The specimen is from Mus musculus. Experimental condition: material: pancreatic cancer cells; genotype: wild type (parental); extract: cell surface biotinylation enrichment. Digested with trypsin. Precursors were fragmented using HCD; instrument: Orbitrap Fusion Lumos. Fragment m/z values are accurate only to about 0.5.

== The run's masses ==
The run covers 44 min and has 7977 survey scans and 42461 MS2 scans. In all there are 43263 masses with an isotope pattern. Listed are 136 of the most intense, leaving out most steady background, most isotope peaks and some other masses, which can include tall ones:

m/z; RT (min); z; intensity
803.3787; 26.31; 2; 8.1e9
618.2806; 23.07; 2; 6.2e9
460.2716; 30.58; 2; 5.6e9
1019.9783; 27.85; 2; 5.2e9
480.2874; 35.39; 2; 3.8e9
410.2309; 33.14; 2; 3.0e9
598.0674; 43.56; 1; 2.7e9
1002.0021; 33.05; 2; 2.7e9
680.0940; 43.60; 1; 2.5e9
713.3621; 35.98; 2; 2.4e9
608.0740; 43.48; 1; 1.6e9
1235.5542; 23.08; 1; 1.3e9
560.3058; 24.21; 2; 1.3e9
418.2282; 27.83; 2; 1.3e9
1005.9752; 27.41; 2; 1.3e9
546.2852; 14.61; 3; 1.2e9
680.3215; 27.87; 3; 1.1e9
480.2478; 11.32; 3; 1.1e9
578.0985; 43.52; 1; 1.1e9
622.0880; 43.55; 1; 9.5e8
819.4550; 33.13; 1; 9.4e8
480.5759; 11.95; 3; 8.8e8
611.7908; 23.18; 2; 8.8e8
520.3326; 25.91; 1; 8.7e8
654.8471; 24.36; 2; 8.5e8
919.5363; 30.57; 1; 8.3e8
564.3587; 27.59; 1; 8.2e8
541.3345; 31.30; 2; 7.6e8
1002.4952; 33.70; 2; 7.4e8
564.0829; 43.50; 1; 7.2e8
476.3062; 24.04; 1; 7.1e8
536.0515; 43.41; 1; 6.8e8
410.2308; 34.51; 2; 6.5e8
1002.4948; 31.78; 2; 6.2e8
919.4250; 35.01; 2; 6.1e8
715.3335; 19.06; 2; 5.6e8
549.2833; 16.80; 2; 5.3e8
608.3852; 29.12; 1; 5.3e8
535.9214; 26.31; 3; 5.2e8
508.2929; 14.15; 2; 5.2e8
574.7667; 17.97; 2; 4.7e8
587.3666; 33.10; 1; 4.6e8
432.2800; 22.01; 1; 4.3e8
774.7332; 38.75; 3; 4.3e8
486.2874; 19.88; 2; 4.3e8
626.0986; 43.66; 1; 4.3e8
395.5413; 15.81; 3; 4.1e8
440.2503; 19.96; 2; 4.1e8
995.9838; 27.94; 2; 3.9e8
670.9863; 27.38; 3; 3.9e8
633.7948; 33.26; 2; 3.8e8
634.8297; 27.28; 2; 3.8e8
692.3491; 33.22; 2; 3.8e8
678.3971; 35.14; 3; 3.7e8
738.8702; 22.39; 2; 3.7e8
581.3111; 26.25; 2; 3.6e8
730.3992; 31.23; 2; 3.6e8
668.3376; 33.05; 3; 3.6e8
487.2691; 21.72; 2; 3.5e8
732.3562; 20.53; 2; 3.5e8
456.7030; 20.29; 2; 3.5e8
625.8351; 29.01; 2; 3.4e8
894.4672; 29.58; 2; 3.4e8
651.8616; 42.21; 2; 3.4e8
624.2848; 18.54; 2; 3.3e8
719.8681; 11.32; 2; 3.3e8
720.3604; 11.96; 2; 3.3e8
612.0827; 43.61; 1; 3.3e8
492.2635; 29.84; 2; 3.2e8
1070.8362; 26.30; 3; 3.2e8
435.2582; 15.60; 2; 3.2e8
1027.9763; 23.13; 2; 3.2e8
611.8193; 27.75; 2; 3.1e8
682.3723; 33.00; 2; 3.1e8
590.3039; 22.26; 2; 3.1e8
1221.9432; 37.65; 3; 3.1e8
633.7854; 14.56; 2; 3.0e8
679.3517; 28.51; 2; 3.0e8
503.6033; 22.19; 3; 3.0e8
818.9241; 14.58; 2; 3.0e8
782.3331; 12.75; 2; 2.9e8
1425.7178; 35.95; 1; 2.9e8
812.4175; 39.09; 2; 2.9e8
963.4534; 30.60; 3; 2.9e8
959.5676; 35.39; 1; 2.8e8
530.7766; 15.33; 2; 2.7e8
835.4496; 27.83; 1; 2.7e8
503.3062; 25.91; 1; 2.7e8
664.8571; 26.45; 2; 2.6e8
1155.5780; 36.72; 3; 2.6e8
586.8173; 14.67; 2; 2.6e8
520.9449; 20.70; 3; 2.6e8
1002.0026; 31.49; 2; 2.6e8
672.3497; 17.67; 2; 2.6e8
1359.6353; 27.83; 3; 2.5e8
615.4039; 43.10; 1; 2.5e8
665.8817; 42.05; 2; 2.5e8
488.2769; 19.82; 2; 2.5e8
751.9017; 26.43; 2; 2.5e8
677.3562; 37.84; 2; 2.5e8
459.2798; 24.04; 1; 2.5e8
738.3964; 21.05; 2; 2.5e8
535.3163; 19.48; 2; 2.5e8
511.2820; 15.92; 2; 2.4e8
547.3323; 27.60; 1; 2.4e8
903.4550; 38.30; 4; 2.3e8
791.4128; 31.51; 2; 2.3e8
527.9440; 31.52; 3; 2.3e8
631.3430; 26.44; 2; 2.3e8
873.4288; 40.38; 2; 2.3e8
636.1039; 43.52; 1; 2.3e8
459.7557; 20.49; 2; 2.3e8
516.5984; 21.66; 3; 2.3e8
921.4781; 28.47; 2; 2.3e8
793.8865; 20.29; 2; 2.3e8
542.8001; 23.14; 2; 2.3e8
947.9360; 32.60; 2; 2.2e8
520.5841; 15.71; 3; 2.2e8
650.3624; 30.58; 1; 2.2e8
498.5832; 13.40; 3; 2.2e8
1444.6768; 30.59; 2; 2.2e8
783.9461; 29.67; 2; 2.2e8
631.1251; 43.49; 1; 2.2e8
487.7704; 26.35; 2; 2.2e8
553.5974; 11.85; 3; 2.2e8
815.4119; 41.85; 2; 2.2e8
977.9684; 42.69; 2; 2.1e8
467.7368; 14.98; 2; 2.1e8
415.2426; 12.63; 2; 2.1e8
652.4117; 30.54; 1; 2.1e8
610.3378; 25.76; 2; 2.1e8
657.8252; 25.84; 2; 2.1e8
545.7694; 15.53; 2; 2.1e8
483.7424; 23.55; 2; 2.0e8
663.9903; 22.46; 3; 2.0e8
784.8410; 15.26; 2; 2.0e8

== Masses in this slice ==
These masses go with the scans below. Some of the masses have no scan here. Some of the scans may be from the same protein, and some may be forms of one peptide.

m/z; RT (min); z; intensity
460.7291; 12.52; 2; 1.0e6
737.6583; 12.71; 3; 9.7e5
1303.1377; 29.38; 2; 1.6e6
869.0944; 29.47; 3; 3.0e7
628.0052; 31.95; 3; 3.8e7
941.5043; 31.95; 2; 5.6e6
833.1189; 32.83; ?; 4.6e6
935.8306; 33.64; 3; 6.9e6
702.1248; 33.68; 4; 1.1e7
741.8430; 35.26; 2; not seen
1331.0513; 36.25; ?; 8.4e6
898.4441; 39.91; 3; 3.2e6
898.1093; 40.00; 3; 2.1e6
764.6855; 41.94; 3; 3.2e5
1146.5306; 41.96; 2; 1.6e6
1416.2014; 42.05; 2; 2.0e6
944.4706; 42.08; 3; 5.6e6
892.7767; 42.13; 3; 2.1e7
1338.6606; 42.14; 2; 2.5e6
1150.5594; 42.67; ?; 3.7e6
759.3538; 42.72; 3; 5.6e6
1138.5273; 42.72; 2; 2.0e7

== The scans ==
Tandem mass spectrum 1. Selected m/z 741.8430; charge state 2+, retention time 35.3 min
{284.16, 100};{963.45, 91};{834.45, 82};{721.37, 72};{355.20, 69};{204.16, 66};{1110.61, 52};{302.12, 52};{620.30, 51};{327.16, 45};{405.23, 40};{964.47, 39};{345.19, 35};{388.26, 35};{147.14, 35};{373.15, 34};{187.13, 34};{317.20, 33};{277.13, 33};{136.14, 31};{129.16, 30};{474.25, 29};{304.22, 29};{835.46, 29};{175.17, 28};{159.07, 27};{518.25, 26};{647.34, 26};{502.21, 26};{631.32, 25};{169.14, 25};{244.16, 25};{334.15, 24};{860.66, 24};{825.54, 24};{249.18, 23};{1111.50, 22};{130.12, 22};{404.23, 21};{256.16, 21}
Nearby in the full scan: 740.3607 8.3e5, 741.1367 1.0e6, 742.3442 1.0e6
Putative peptide: EGDAFELTCEAIGK
P(correct): 99%
Ions assigned: 284.16 [b3-H2O+], 963.45 [y9+], 834.45 [y8+], 721.37 [y7+], 355.20 [b4-H2O+], 204.16 [y2+], 1110.61 [y10+], 302.12 [b3+], 620.30 [y6+], 964.47 [y9+ iso1], 345.19 [a4+], 388.26 [y4+], 147.14 [y1+], 373.15 [b4+], 187.13 [b2+], 317.20 [y3+], 129.16 [y1-H2O+], 835.46 [y8+ iso1], 159.07 [a2+], 502.21 [b5-H2O+], 631.32 [b6-H2O+], 169.14 [b2-H2O+], 1111.50 [y10+ iso1]

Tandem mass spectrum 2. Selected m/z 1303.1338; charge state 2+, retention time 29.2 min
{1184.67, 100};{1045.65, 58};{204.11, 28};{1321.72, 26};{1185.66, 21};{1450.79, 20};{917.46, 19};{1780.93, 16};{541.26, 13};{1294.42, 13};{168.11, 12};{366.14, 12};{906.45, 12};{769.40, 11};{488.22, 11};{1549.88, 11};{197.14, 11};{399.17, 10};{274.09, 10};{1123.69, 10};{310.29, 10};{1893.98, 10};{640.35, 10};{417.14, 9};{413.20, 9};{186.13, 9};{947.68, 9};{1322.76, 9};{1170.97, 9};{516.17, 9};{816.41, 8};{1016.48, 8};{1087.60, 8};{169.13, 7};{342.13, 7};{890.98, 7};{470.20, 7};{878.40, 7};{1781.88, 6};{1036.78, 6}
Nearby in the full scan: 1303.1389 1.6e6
Putative peptide: EDDGVPVICQVEHPAVTGNLQTQR
P(correct): 99%
Ions assigned: 1184.67 [y11+], 1045.65 [y19++], 1321.72 [y12+], 1185.66 [y11+ iso1], 1450.79 [y13+], 917.46 [y8+], 1780.93 [y16+], 1294.42 [precursor-H2O++], 488.22 [a5+], 1549.88 [y14+], 399.17 [b4-H2O+], 1123.69 [y21++], 1893.98 [y17+], 417.14 [b4+], 947.68 [y17++], 1322.76 [y12+ iso1], 516.17 [b5+], 816.41 [y7+], 1016.48 [y9+], 1087.60 [y10+], 342.13 [b3-H2O+], 890.98 [y16++], 1781.88 [y16+ iso1], 1036.78 [y19-H2O++]

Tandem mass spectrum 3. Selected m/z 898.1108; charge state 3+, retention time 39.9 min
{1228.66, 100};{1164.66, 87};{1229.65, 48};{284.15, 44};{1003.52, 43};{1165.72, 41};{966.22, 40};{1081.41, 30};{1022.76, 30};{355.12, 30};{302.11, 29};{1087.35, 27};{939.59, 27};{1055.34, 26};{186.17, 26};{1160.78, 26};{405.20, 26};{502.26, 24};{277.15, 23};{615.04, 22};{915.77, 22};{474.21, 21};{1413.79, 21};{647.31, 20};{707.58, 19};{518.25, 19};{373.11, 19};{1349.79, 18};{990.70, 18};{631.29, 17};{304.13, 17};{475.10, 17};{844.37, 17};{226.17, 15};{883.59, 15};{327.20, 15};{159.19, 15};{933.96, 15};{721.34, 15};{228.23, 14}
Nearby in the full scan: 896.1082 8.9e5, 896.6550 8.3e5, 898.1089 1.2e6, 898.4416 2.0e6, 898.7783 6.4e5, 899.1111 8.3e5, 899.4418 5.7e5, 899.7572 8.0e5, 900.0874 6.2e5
Against scan 1, this peptide measures about 1209.64 Da heavier. The peaks in common include scan 1's b3+ and b4+. Shifted by that mass: that scan's y2+ to 1413.79 (y12+ here).
Putative peptide: EGDAFELTCEAIGKPQPVM[+15.9949]VTWVR
P(correct): 90%
Ions assigned: 1228.66 [y10+], 1229.65 [y10+ iso1], 284.15 [b3-H2O+], 1003.52 [y8+], 966.22 [y17++], 1022.76 [y18++], 355.12 [b4-H2O+], 302.11 [b3+], 1087.35 [y19++], 1160.78 [y20++], 502.26 [y8++ or b5-H2O+], 615.04 [y10++], 915.77 [y16++], 1413.79 [y12+], 707.58 [y12++], 373.11 [b4+], 631.29 [b6-H2O+ or b12-H2O++], 159.19 [immonium W]

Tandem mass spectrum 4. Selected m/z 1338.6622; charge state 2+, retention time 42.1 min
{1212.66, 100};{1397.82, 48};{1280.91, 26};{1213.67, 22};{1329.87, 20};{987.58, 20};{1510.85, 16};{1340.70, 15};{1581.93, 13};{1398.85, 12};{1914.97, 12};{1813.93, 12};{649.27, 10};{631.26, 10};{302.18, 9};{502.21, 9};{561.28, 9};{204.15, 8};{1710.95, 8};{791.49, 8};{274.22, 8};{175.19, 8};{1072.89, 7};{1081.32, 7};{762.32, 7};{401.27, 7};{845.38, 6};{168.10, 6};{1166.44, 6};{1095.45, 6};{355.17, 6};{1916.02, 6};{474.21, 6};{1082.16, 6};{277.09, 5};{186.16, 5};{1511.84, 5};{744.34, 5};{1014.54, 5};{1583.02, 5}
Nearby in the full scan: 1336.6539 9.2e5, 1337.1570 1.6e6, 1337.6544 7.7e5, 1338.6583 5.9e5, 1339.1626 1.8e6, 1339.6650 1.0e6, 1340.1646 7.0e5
Relative to scan 3, this peptide measures about 16.00 Da lighter. Recurring here: scan 3's b3+. Shifted by that mass, divided by the ion's charge: scan 3's y8+ to 987.58, y10+ to 1212.66, y12+ to 1397.82, y18++ to 1014.54.
Putative peptide: EGDAFELTCEAIGKPQPVMVTWVR
P(correct): 99%
Ions assigned: 1212.66 [y10+], 1397.82 [y12+], 1213.67 [y10+ iso1], 1329.87 [precursor-H2O++], 987.58 [y8+], 1510.85 [y13+], 1340.70 [y11+], 1581.93 [y14+], 1398.85 [y12+ iso1], 1914.97 [y17+], 1813.93 [y16+], 649.27 [b6+], 631.26 [b6-H2O+], 302.18 [b3+], 502.21 [b5-H2O+], 561.28 [y4+], 1710.95 [y15+], 175.19 [y1+], 762.32 [b7+], 845.38 [b8-H2O+], 1166.44 [b11+], 1095.45 [b10+], 355.17 [b4-H2O+], 1916.02 [y17+ iso1], 1511.84 [y13+ iso1], 744.34 [b7-H2O+], 1014.54 [y18++], 1583.02 [y14+ iso1]

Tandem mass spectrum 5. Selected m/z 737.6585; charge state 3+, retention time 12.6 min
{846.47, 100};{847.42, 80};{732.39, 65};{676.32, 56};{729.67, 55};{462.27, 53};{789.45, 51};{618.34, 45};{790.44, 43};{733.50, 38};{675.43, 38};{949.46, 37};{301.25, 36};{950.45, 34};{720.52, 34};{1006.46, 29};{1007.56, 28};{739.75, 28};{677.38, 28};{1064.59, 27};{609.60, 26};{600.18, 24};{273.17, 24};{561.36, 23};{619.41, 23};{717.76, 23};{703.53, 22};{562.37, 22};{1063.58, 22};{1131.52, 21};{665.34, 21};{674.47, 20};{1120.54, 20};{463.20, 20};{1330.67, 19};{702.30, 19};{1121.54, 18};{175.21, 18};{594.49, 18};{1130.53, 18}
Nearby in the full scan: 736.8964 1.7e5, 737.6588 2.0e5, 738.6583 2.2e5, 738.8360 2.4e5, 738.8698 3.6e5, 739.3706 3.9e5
Putative peptide: HYSSSR[+0.9840]SGGGGGGGGCGGGGGVSSLR
P(correct): 90%
Ions assigned: 846.47 [y10+], 732.39 [y8+], 462.27 [y4+], 789.45 [y9+], 618.34 [y6+], 733.50 [y8+ iso1], 675.43 [y7+], 949.46 [y11+], 301.25 [b2+], 1006.46 [y12+], 273.17 [a2+], 561.36 [y5+], 619.41 [y6+ iso1], 703.53 [y19++], 1063.58 [y13+], 674.47 [b16-H2O++], 1120.54 [y14+], 463.20 [y4+ iso1], 702.30 [b6-NH3+], 175.21 [y1+], 594.49 [b14-H2O++], 1130.53 [b13-H2O+]

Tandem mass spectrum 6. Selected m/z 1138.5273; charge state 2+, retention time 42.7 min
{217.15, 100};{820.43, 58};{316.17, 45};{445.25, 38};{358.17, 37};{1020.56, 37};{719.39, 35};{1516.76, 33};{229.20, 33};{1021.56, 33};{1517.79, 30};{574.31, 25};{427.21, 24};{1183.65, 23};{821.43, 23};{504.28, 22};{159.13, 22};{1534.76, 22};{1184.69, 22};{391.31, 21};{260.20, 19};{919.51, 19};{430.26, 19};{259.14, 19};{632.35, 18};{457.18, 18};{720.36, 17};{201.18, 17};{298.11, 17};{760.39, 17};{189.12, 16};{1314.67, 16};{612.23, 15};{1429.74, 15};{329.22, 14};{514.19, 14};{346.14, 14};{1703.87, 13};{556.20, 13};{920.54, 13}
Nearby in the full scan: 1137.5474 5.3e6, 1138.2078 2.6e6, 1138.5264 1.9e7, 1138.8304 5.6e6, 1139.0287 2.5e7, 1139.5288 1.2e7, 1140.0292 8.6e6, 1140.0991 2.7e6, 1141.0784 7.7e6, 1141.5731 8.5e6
Putative peptide: SEVEEWSDMYTVTSQLMLK
P(correct): 99%
Ions assigned: 217.15 [b2+], 820.43 [y7+], 316.17 [b3+], 445.25 [b4+], 1020.56 [y9+], 719.39 [y6+], 1516.76 [y13+], 1517.79 [y13+ iso1], 574.31 [b5+], 427.21 [b4-H2O+], 1183.65 [y10+], 821.43 [y7+ iso1], 504.28 [y4+], 159.13 [immonium W], 1184.69 [y10+ iso1], 391.31 [y3+], 260.20 [y2+], 919.51 [y8+], 632.35 [y5+], 720.36 [y6+ iso1], 298.11 [b3-H2O+], 760.39 [b6+], 189.12 [a2+], 1314.67 [y11+], 1429.74 [y12+], 556.20 [b5-H2O+], 920.54 [y8+ iso1]

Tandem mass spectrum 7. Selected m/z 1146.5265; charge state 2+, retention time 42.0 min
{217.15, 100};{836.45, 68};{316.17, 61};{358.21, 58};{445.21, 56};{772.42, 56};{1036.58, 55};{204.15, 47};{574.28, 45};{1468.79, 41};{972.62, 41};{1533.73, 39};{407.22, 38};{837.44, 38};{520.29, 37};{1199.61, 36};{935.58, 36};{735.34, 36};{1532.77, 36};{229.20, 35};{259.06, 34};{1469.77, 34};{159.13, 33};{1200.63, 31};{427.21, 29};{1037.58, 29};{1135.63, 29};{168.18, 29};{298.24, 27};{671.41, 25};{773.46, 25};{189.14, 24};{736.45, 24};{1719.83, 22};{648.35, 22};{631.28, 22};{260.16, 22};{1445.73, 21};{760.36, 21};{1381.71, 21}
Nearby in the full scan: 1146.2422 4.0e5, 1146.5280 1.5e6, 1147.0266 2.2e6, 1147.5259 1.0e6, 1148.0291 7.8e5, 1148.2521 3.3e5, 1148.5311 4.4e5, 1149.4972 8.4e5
Compared with scan 6, the neutral mass is about 16.00 Da heavier. Recurring here: scan 6's b2+, b3+, b4+, b5+, b6+ and y2+. Shifted by that mass: that scan's y3+ to 407.22, y4+ to 520.29, y5+ to 648.35, y6+ to 735.34, y7+ to 836.45.
Putative peptide: SEVEEWSDMYTVTSQLM[+15.9949]LK
P(correct): 99%
Ions assigned: 217.15 [b2+], 836.45 [y7+], 316.17 [b3+], 445.21 [b4+], 1036.58 [y9+], 574.28 [b5+], 1533.73 [y13+ iso1], 407.22 [y3+], 837.44 [y7+ iso1], 520.29 [y4+], 1199.61 [y10+], 935.58 [y8+], 735.34 [y6+], 1532.77 [y13+], 159.13 [immonium W], 1200.63 [y10+ iso1], 427.21 [b4-H2O+], 1037.58 [y9+ iso1], 298.24 [b3-H2O+], 189.14 [a2+], 648.35 [y5+], 631.28 [y5-NH3+], 260.16 [y2+], 1445.73 [y12+], 760.36 [b6+]

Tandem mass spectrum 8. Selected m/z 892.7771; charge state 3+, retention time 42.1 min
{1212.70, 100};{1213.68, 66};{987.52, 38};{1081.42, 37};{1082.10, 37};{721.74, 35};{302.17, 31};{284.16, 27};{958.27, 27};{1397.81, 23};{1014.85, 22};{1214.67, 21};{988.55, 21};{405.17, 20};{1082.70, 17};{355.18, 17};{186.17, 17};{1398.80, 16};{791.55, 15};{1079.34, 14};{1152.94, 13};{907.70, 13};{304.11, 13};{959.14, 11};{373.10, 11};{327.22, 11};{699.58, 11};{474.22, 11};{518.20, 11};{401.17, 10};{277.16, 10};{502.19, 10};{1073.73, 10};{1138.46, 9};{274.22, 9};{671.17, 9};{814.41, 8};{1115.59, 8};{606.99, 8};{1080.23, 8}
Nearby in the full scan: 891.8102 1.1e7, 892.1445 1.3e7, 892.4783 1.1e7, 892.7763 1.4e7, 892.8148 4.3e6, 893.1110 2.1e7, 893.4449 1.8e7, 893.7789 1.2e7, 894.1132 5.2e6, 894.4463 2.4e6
The same neutral mass as scan 4, at another charge and at about the same time. The peaks in common include scan 4's b3+, y8+, y10+, y12+ and y18++.
Putative peptide: EGDAFELTCEAIGKPQPVMVTWVR
P(correct): 99%
Ions assigned: 1212.70 [y10+], 1213.68 [y10+ iso1], 987.52 [y8+], 302.17 [b3+], 284.16 [b3-H2O+], 958.27 [y17++], 1397.81 [y12+], 1014.85 [y18++], 988.55 [y8+ iso1], 355.18 [b4-H2O+], 1398.80 [y12+ iso1], 791.55 [y6+ or y14++], 1079.34 [y19++], 1152.94 [y20++], 907.70 [y16++], 373.10 [b4+], 699.58 [y12++], 502.19 [b5-H2O+], 1138.46 [a11+], 274.22 [y2+], 1115.59 [y9+], 606.99 [y10++]

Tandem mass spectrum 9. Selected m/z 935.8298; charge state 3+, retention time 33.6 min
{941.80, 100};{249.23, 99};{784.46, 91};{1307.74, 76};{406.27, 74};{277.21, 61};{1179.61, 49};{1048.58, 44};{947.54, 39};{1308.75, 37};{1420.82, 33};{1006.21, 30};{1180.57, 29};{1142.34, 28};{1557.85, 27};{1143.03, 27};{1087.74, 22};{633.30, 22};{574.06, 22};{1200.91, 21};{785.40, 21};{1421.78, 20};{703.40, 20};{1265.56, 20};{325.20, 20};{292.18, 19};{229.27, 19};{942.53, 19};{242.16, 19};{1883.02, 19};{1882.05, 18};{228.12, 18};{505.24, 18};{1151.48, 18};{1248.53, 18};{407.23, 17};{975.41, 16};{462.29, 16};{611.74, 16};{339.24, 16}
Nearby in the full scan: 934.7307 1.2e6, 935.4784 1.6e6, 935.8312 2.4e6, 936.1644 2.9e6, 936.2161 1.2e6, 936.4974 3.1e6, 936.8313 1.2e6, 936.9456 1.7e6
Putative peptide: YLEVQYKPQVHIQMTYPLQGLTR
P(correct): 99%
Ions assigned: 941.80 [y16++], 249.23 [a2+], 784.46 [y7+], 1307.74 [y11+], 406.27 [b3+], 277.21 [b2+], 1179.61 [y10+], 1048.58 [y9+], 947.54 [y8+], 1308.75 [y11+ iso1], 1420.82 [y12+], 1142.34 [y19-H2O++], 1557.85 [y13+], 633.30 [b5+], 1200.91 [y20++], 785.40 [y7+ iso1], 1421.78 [y12+ iso1], 1265.56 [b21++ or y21++], 1883.02 [y16+ iso1], 1882.05 [y16+], 505.24 [b4+], 1151.48 [y19++], 1248.53 [b10+], 407.23 [b3+ iso1]

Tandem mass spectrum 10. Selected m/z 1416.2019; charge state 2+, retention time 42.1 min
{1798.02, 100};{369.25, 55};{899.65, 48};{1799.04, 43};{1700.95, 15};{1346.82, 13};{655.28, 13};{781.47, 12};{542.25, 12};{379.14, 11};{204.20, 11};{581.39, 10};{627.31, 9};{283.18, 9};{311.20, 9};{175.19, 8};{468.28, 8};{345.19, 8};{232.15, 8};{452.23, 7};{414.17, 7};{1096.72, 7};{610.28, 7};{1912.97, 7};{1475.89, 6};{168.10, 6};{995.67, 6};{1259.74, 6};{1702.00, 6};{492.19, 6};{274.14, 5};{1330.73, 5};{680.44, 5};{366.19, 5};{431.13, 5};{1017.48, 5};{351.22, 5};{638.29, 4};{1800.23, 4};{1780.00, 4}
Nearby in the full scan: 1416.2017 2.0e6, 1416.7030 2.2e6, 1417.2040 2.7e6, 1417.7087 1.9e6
Putative peptide: YFCQLYTDPPQESYTTITVLVPPR
P(correct): 99%
Ions assigned: 1798.02 [y16+], 369.25 [y3+], 899.65 [y16++], 1799.04 [y16+ iso1], 1700.95 [y15+], 1346.82 [y12+], 655.28 [b5+], 781.47 [y7+], 542.25 [b4+], 581.39 [y5+], 627.31 [a5+], 283.18 [a2+], 311.20 [b2+], 175.19 [y1+], 468.28 [y4+], 414.17 [b3+], 1096.72 [y10+], 1912.97 [y17+], 1475.89 [y13+], 995.67 [y9+], 1259.74 [y11+], 1702.00 [y15+ iso1], 680.44 [y6+], 1017.48 [b8-NH3+], 351.22 [y3-H2O+], 638.29 [b5-NH3+], 1780.00 [y16-H2O+]

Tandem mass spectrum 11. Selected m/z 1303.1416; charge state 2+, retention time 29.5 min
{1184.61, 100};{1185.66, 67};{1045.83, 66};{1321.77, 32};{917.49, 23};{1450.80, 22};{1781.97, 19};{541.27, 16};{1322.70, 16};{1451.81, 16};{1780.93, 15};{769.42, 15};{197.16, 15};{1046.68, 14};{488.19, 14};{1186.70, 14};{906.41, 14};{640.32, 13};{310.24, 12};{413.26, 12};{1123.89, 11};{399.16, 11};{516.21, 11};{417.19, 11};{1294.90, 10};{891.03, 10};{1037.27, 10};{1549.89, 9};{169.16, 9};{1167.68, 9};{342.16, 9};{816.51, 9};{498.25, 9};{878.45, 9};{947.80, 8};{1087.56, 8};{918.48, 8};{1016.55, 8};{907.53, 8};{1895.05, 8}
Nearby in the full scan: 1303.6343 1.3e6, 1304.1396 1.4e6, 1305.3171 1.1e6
Same precursor as scan 2 and at about the same time. The peaks in common include scan 2's y12+, y13+, y14+, y16+, y16++, y17++, y19++ and y21++.
Putative peptide: EDDGVPVICQVEHPAVTGNLQTQR
P(correct): 99%
Ions assigned: 1184.61 [y11+], 1185.66 [y11+ iso1], 1045.83 [y19++], 1321.77 [y12+], 917.49 [y8+], 1450.80 [y13+], 1781.97 [y16+ iso1], 1322.70 [y12+ iso1], 1451.81 [y13+ iso1], 1780.93 [y16+], 488.19 [a5+], 1123.89 [y21++], 399.16 [b4-H2O+], 516.21 [b5+], 417.19 [b4+], 891.03 [y16++], 1549.89 [y14+], 1167.68 [y11-NH3+], 342.16 [b3-H2O+], 816.51 [y7+], 498.25 [b5-H2O+], 947.80 [y17++], 1087.56 [y10+], 918.48 [y8+ iso1], 1016.55 [y9+]

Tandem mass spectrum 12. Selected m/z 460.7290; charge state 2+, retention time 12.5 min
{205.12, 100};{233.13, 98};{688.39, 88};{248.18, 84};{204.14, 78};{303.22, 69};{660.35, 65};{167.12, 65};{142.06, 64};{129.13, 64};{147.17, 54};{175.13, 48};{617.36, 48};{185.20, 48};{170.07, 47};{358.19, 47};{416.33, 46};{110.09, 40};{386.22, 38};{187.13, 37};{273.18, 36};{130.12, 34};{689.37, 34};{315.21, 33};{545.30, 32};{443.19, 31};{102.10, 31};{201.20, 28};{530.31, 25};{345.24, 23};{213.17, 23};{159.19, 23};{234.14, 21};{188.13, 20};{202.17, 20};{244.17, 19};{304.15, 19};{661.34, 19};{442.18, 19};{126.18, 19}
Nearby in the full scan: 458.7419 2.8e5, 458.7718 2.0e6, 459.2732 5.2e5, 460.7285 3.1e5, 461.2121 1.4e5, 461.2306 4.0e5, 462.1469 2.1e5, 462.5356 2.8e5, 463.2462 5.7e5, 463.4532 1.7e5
Putative peptide: CEASNIVGK
P(correct): 99%
Ions assigned: 205.12 [a2+], 233.13 [b2+], 688.39 [y7+], 204.14 [y2+], 303.22 [y3+], 129.13 [y1-H2O+], 147.17 [y1+], 617.36 [y6+], 416.33 [y4+], 689.37 [y7+ iso1], 530.31 [y5+], 304.15 [b3+]

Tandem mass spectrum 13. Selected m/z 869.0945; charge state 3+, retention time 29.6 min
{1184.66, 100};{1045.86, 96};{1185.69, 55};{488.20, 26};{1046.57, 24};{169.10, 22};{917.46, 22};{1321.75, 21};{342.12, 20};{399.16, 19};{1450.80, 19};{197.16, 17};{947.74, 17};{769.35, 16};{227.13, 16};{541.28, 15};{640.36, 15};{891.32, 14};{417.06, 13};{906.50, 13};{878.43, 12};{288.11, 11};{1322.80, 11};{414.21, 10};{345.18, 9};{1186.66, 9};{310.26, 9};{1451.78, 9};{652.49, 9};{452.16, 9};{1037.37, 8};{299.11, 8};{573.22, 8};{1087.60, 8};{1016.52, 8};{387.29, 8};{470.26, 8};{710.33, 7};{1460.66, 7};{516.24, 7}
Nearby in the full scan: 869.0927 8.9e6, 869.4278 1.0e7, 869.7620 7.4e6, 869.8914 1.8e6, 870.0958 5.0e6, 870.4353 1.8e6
Same neutral mass as scan 11, at another charge and at about the same time. Recurring here: scan 11's y9+, y10+, y11+, y12+, y13+, y16++, y17++ and y19++.
Putative peptide: EDDGVPVICQVEHPAVTGNLQTQR
P(correct): 90%
Ions assigned: 1184.66 [y11+], 1045.86 [y19++], 1185.69 [y11+ iso1], 488.20 [a5+], 917.46 [y8+], 1321.75 [y12+], 342.12 [b3-H2O+], 399.16 [b4-H2O+], 1450.80 [y13+], 947.74 [y17++], 227.13 [b2-H2O+], 891.32 [y16++], 417.06 [b4+], 1322.80 [y12+ iso1], 1451.78 [y13+ iso1], 652.49 [y12-H2O++], 1087.60 [y10+], 1016.52 [y9+], 387.29 [y3-NH3+], 516.24 [b5+]

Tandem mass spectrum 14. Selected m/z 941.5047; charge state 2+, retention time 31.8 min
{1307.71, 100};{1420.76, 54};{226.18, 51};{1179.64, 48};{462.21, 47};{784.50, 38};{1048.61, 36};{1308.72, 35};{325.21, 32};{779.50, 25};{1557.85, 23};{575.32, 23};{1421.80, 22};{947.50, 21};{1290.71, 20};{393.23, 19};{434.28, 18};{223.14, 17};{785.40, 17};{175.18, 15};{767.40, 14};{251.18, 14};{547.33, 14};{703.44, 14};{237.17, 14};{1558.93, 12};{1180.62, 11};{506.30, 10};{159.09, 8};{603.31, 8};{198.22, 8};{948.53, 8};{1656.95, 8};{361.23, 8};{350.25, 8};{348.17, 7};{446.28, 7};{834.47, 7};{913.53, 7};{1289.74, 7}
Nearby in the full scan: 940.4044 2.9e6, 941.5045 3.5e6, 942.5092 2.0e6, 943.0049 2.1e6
Compared with scan 9, this peptide measures about 923.47 Da lighter. The peaks in common include that scan's y7+, y8+, y9+, y10+, y11+, y12+ and y13+. Moved by the same mass: scan 9's b10+ to 325.21 (b3+ here).
Putative peptide: PQVHIQMTYPLQGLTR
P(correct): 99%
Ions assigned: 1307.71 [y11+], 1420.76 [y12+], 226.18 [b2+], 1179.64 [y10+], 462.21 [b4+], 784.50 [y7+], 1048.61 [y9+], 325.21 [b3+], 779.50 [y13++], 1557.85 [y13+], 575.32 [b5+], 1421.80 [y12+ iso1], 947.50 [y8+], 1290.71 [b11-H2O+ or y11-NH3+], 434.28 [a4+], 785.40 [y7+ iso1], 175.18 [y1+], 767.40 [y7-NH3+], 547.33 [a5+], 703.44 [b6+], 1558.93 [y13+ iso1], 1180.62 [y10+ iso1], 198.22 [a2+], 948.53 [y8+ iso1], 1656.95 [y14+], 446.28 [y4+], 834.47 [b7+], 1289.74 [y11-H2O+]

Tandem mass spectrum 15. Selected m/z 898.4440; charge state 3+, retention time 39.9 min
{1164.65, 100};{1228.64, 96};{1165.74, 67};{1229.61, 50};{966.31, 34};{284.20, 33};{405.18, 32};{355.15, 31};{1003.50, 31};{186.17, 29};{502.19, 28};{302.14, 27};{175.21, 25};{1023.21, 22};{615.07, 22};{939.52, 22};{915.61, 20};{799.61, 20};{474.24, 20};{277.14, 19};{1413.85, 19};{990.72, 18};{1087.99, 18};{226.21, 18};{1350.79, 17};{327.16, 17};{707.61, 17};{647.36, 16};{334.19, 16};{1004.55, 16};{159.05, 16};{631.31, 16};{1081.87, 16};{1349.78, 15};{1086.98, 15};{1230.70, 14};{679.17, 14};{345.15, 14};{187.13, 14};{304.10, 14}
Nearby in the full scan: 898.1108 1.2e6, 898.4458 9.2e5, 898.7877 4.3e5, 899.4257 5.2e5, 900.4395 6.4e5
Putative peptide: EGDAFELTCEAIGKPQPVM[+15.9949]VTWVR with an M+1 precursor
P(correct): 90%
Ions assigned: 1228.64 [y10+], 1229.61 [y10+ iso1], 966.31 [b9+ or y17++], 284.20 [b3-H2O+], 355.15 [b4-H2O+], 1003.50 [y8+], 502.19 [b5-H2O+ or y8++], 302.14 [b3+], 175.21 [y1+], 615.07 [y10++], 915.61 [y16++], 799.61 [y14++], 1413.85 [y12+], 707.61 [y12++], 1004.55 [y8+ iso1], 631.31 [b6-H2O+ or b12-H2O++], 1086.98 [y19++], 679.17 [y11++], 345.15 [a4+]

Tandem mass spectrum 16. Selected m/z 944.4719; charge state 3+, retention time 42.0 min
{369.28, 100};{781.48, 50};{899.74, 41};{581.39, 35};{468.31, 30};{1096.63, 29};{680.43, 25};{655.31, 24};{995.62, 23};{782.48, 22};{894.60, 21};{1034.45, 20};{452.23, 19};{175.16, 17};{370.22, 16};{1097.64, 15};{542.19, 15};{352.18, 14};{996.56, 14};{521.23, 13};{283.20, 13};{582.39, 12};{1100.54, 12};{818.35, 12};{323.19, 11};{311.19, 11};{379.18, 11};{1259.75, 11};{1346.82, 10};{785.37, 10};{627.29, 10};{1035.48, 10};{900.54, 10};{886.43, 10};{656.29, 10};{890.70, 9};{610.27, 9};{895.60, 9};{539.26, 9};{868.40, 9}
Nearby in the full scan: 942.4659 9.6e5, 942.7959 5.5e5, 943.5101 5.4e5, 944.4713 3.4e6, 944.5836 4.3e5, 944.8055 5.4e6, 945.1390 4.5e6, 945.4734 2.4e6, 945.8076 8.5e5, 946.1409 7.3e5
Same neutral mass as scan 10, at another charge and at about the same time. The peaks in common include that scan's y5+, y6+, y7+, y9+, y10+, y11+, y12+ and y16++.
Putative peptide: YFCQLYTDPPQESYTTITVLVPPR
P(correct): 99%
Ions assigned: 369.28 [y3+], 781.48 [y7+], 899.74 [y16++], 581.39 [y5+], 468.31 [y4+], 1096.63 [y10+], 680.43 [y6+], 655.31 [b5+], 995.62 [y9+], 782.48 [y7+ iso1], 894.60 [y8+], 1034.45 [b8+], 175.16 [y1+], 370.22 [y3+ iso1], 1097.64 [y10+ iso1], 542.19 [b4+], 352.18 [y3-NH3+], 996.56 [y9+ iso1], 283.20 [a2+], 582.39 [y5+ iso1], 818.35 [b6+], 311.19 [b2+], 1259.75 [y11+], 1346.82 [y12+], 627.29 [a5+], 1035.48 [b8+ iso1], 656.29 [b5+ iso1], 890.70 [y16-H2O++], 895.60 [y8+ iso1], 868.40 [b14++]

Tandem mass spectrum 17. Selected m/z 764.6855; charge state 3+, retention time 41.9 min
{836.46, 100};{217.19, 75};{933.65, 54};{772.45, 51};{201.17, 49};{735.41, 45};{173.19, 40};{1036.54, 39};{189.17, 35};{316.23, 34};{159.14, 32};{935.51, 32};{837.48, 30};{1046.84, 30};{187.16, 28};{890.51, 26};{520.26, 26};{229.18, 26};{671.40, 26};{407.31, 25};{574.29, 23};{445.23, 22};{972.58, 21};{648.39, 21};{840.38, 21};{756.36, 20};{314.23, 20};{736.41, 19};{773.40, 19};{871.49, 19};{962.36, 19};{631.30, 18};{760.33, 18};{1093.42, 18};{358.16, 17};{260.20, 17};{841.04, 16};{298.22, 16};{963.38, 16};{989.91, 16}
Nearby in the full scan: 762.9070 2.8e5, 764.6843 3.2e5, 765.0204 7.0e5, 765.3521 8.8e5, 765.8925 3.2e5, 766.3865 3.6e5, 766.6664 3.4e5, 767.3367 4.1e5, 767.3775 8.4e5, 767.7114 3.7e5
Same neutral mass as scan 7, in a different charge state and at about the same time. The peaks in common include that scan's y2+, y3+, y4+, y5+, y6+, y7+, y8+ and y9+.
Putative peptide: SEVEEWSDMYTVTSQLM[+15.9949]LK
P(correct): 99%
Ions assigned: 836.46 [y7+], 217.19 [b2+], 735.41 [y6+], 1036.54 [y9+], 189.17 [a2+], 316.23 [b3+], 159.14 [immonium W], 935.51 [y8+], 837.48 [y7+ iso1], 520.26 [y4+], 407.31 [y3+], 574.29 [b5+], 445.23 [b4+], 648.39 [y5+], 736.41 [y6+ iso1], 962.36 [b8+], 631.30 [y5-NH3+], 760.33 [b6+], 1093.42 [b9+], 260.20 [y2+], 298.22 [b3-H2O+]

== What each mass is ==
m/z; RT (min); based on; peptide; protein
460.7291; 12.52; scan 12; CEASNIVGK; Cadm1
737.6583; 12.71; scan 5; HYSSSR[+0.9840]SGGGGGGGGCGGGGGVSSLR; KRT10 of Homo sapiens (or a close relative), a contaminant
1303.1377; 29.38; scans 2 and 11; EDDGVPVICQVEHPAVTGNLQTQR; Cadm1
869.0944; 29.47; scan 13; EDDGVPVICQVEHPAVTGNLQTQR; Cadm1
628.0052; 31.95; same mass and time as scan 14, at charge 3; PQVHIQMTYPLQGLTR; Cadm1
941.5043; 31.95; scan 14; PQVHIQMTYPLQGLTR; Cadm1
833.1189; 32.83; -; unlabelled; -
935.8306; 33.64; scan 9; YLEVQYKPQVHIQMTYPLQGLTR; Cadm1
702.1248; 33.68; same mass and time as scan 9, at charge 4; YLEVQYKPQVHIQMTYPLQGLTR; Cadm1
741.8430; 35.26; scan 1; EGDAFELTCEAIGK; Cadm1
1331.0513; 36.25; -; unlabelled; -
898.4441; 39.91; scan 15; EGDAFELTCEAIGKPQPVM[+15.9949]VTWVR with an M+1 precursor; Cadm1
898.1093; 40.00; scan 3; EGDAFELTCEAIGKPQPVM[+15.9949]VTWVR; Cadm1
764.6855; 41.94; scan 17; SEVEEWSDMYTVTSQLM[+15.9949]LK; Cadm1
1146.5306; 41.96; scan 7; SEVEEWSDMYTVTSQLM[+15.9949]LK; Cadm1
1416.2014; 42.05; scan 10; YFCQLYTDPPQESYTTITVLVPPR; Cadm1
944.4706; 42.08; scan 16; YFCQLYTDPPQESYTTITVLVPPR; Cadm1
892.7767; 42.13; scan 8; EGDAFELTCEAIGKPQPVMVTWVR; Cadm1
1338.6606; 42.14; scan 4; EGDAFELTCEAIGKPQPVMVTWVR; Cadm1
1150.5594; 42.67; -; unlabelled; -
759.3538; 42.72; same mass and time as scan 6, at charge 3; SEVEEWSDMYTVTSQLMLK; Cadm1
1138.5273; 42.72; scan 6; SEVEEWSDMYTVTSQLMLK; Cadm1

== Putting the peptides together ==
- Scans 1, 2, 3, 4, 6, 7, 8, 9, 10, 11, 12, 13, 14, 15, 16 and 17: 8 peptides of Cell adhesion molecule 1 (Cadm1, Q8R5M8). These scans cover residues 125-148, 193-211, 215-285 and 316-324 of its 456 residues.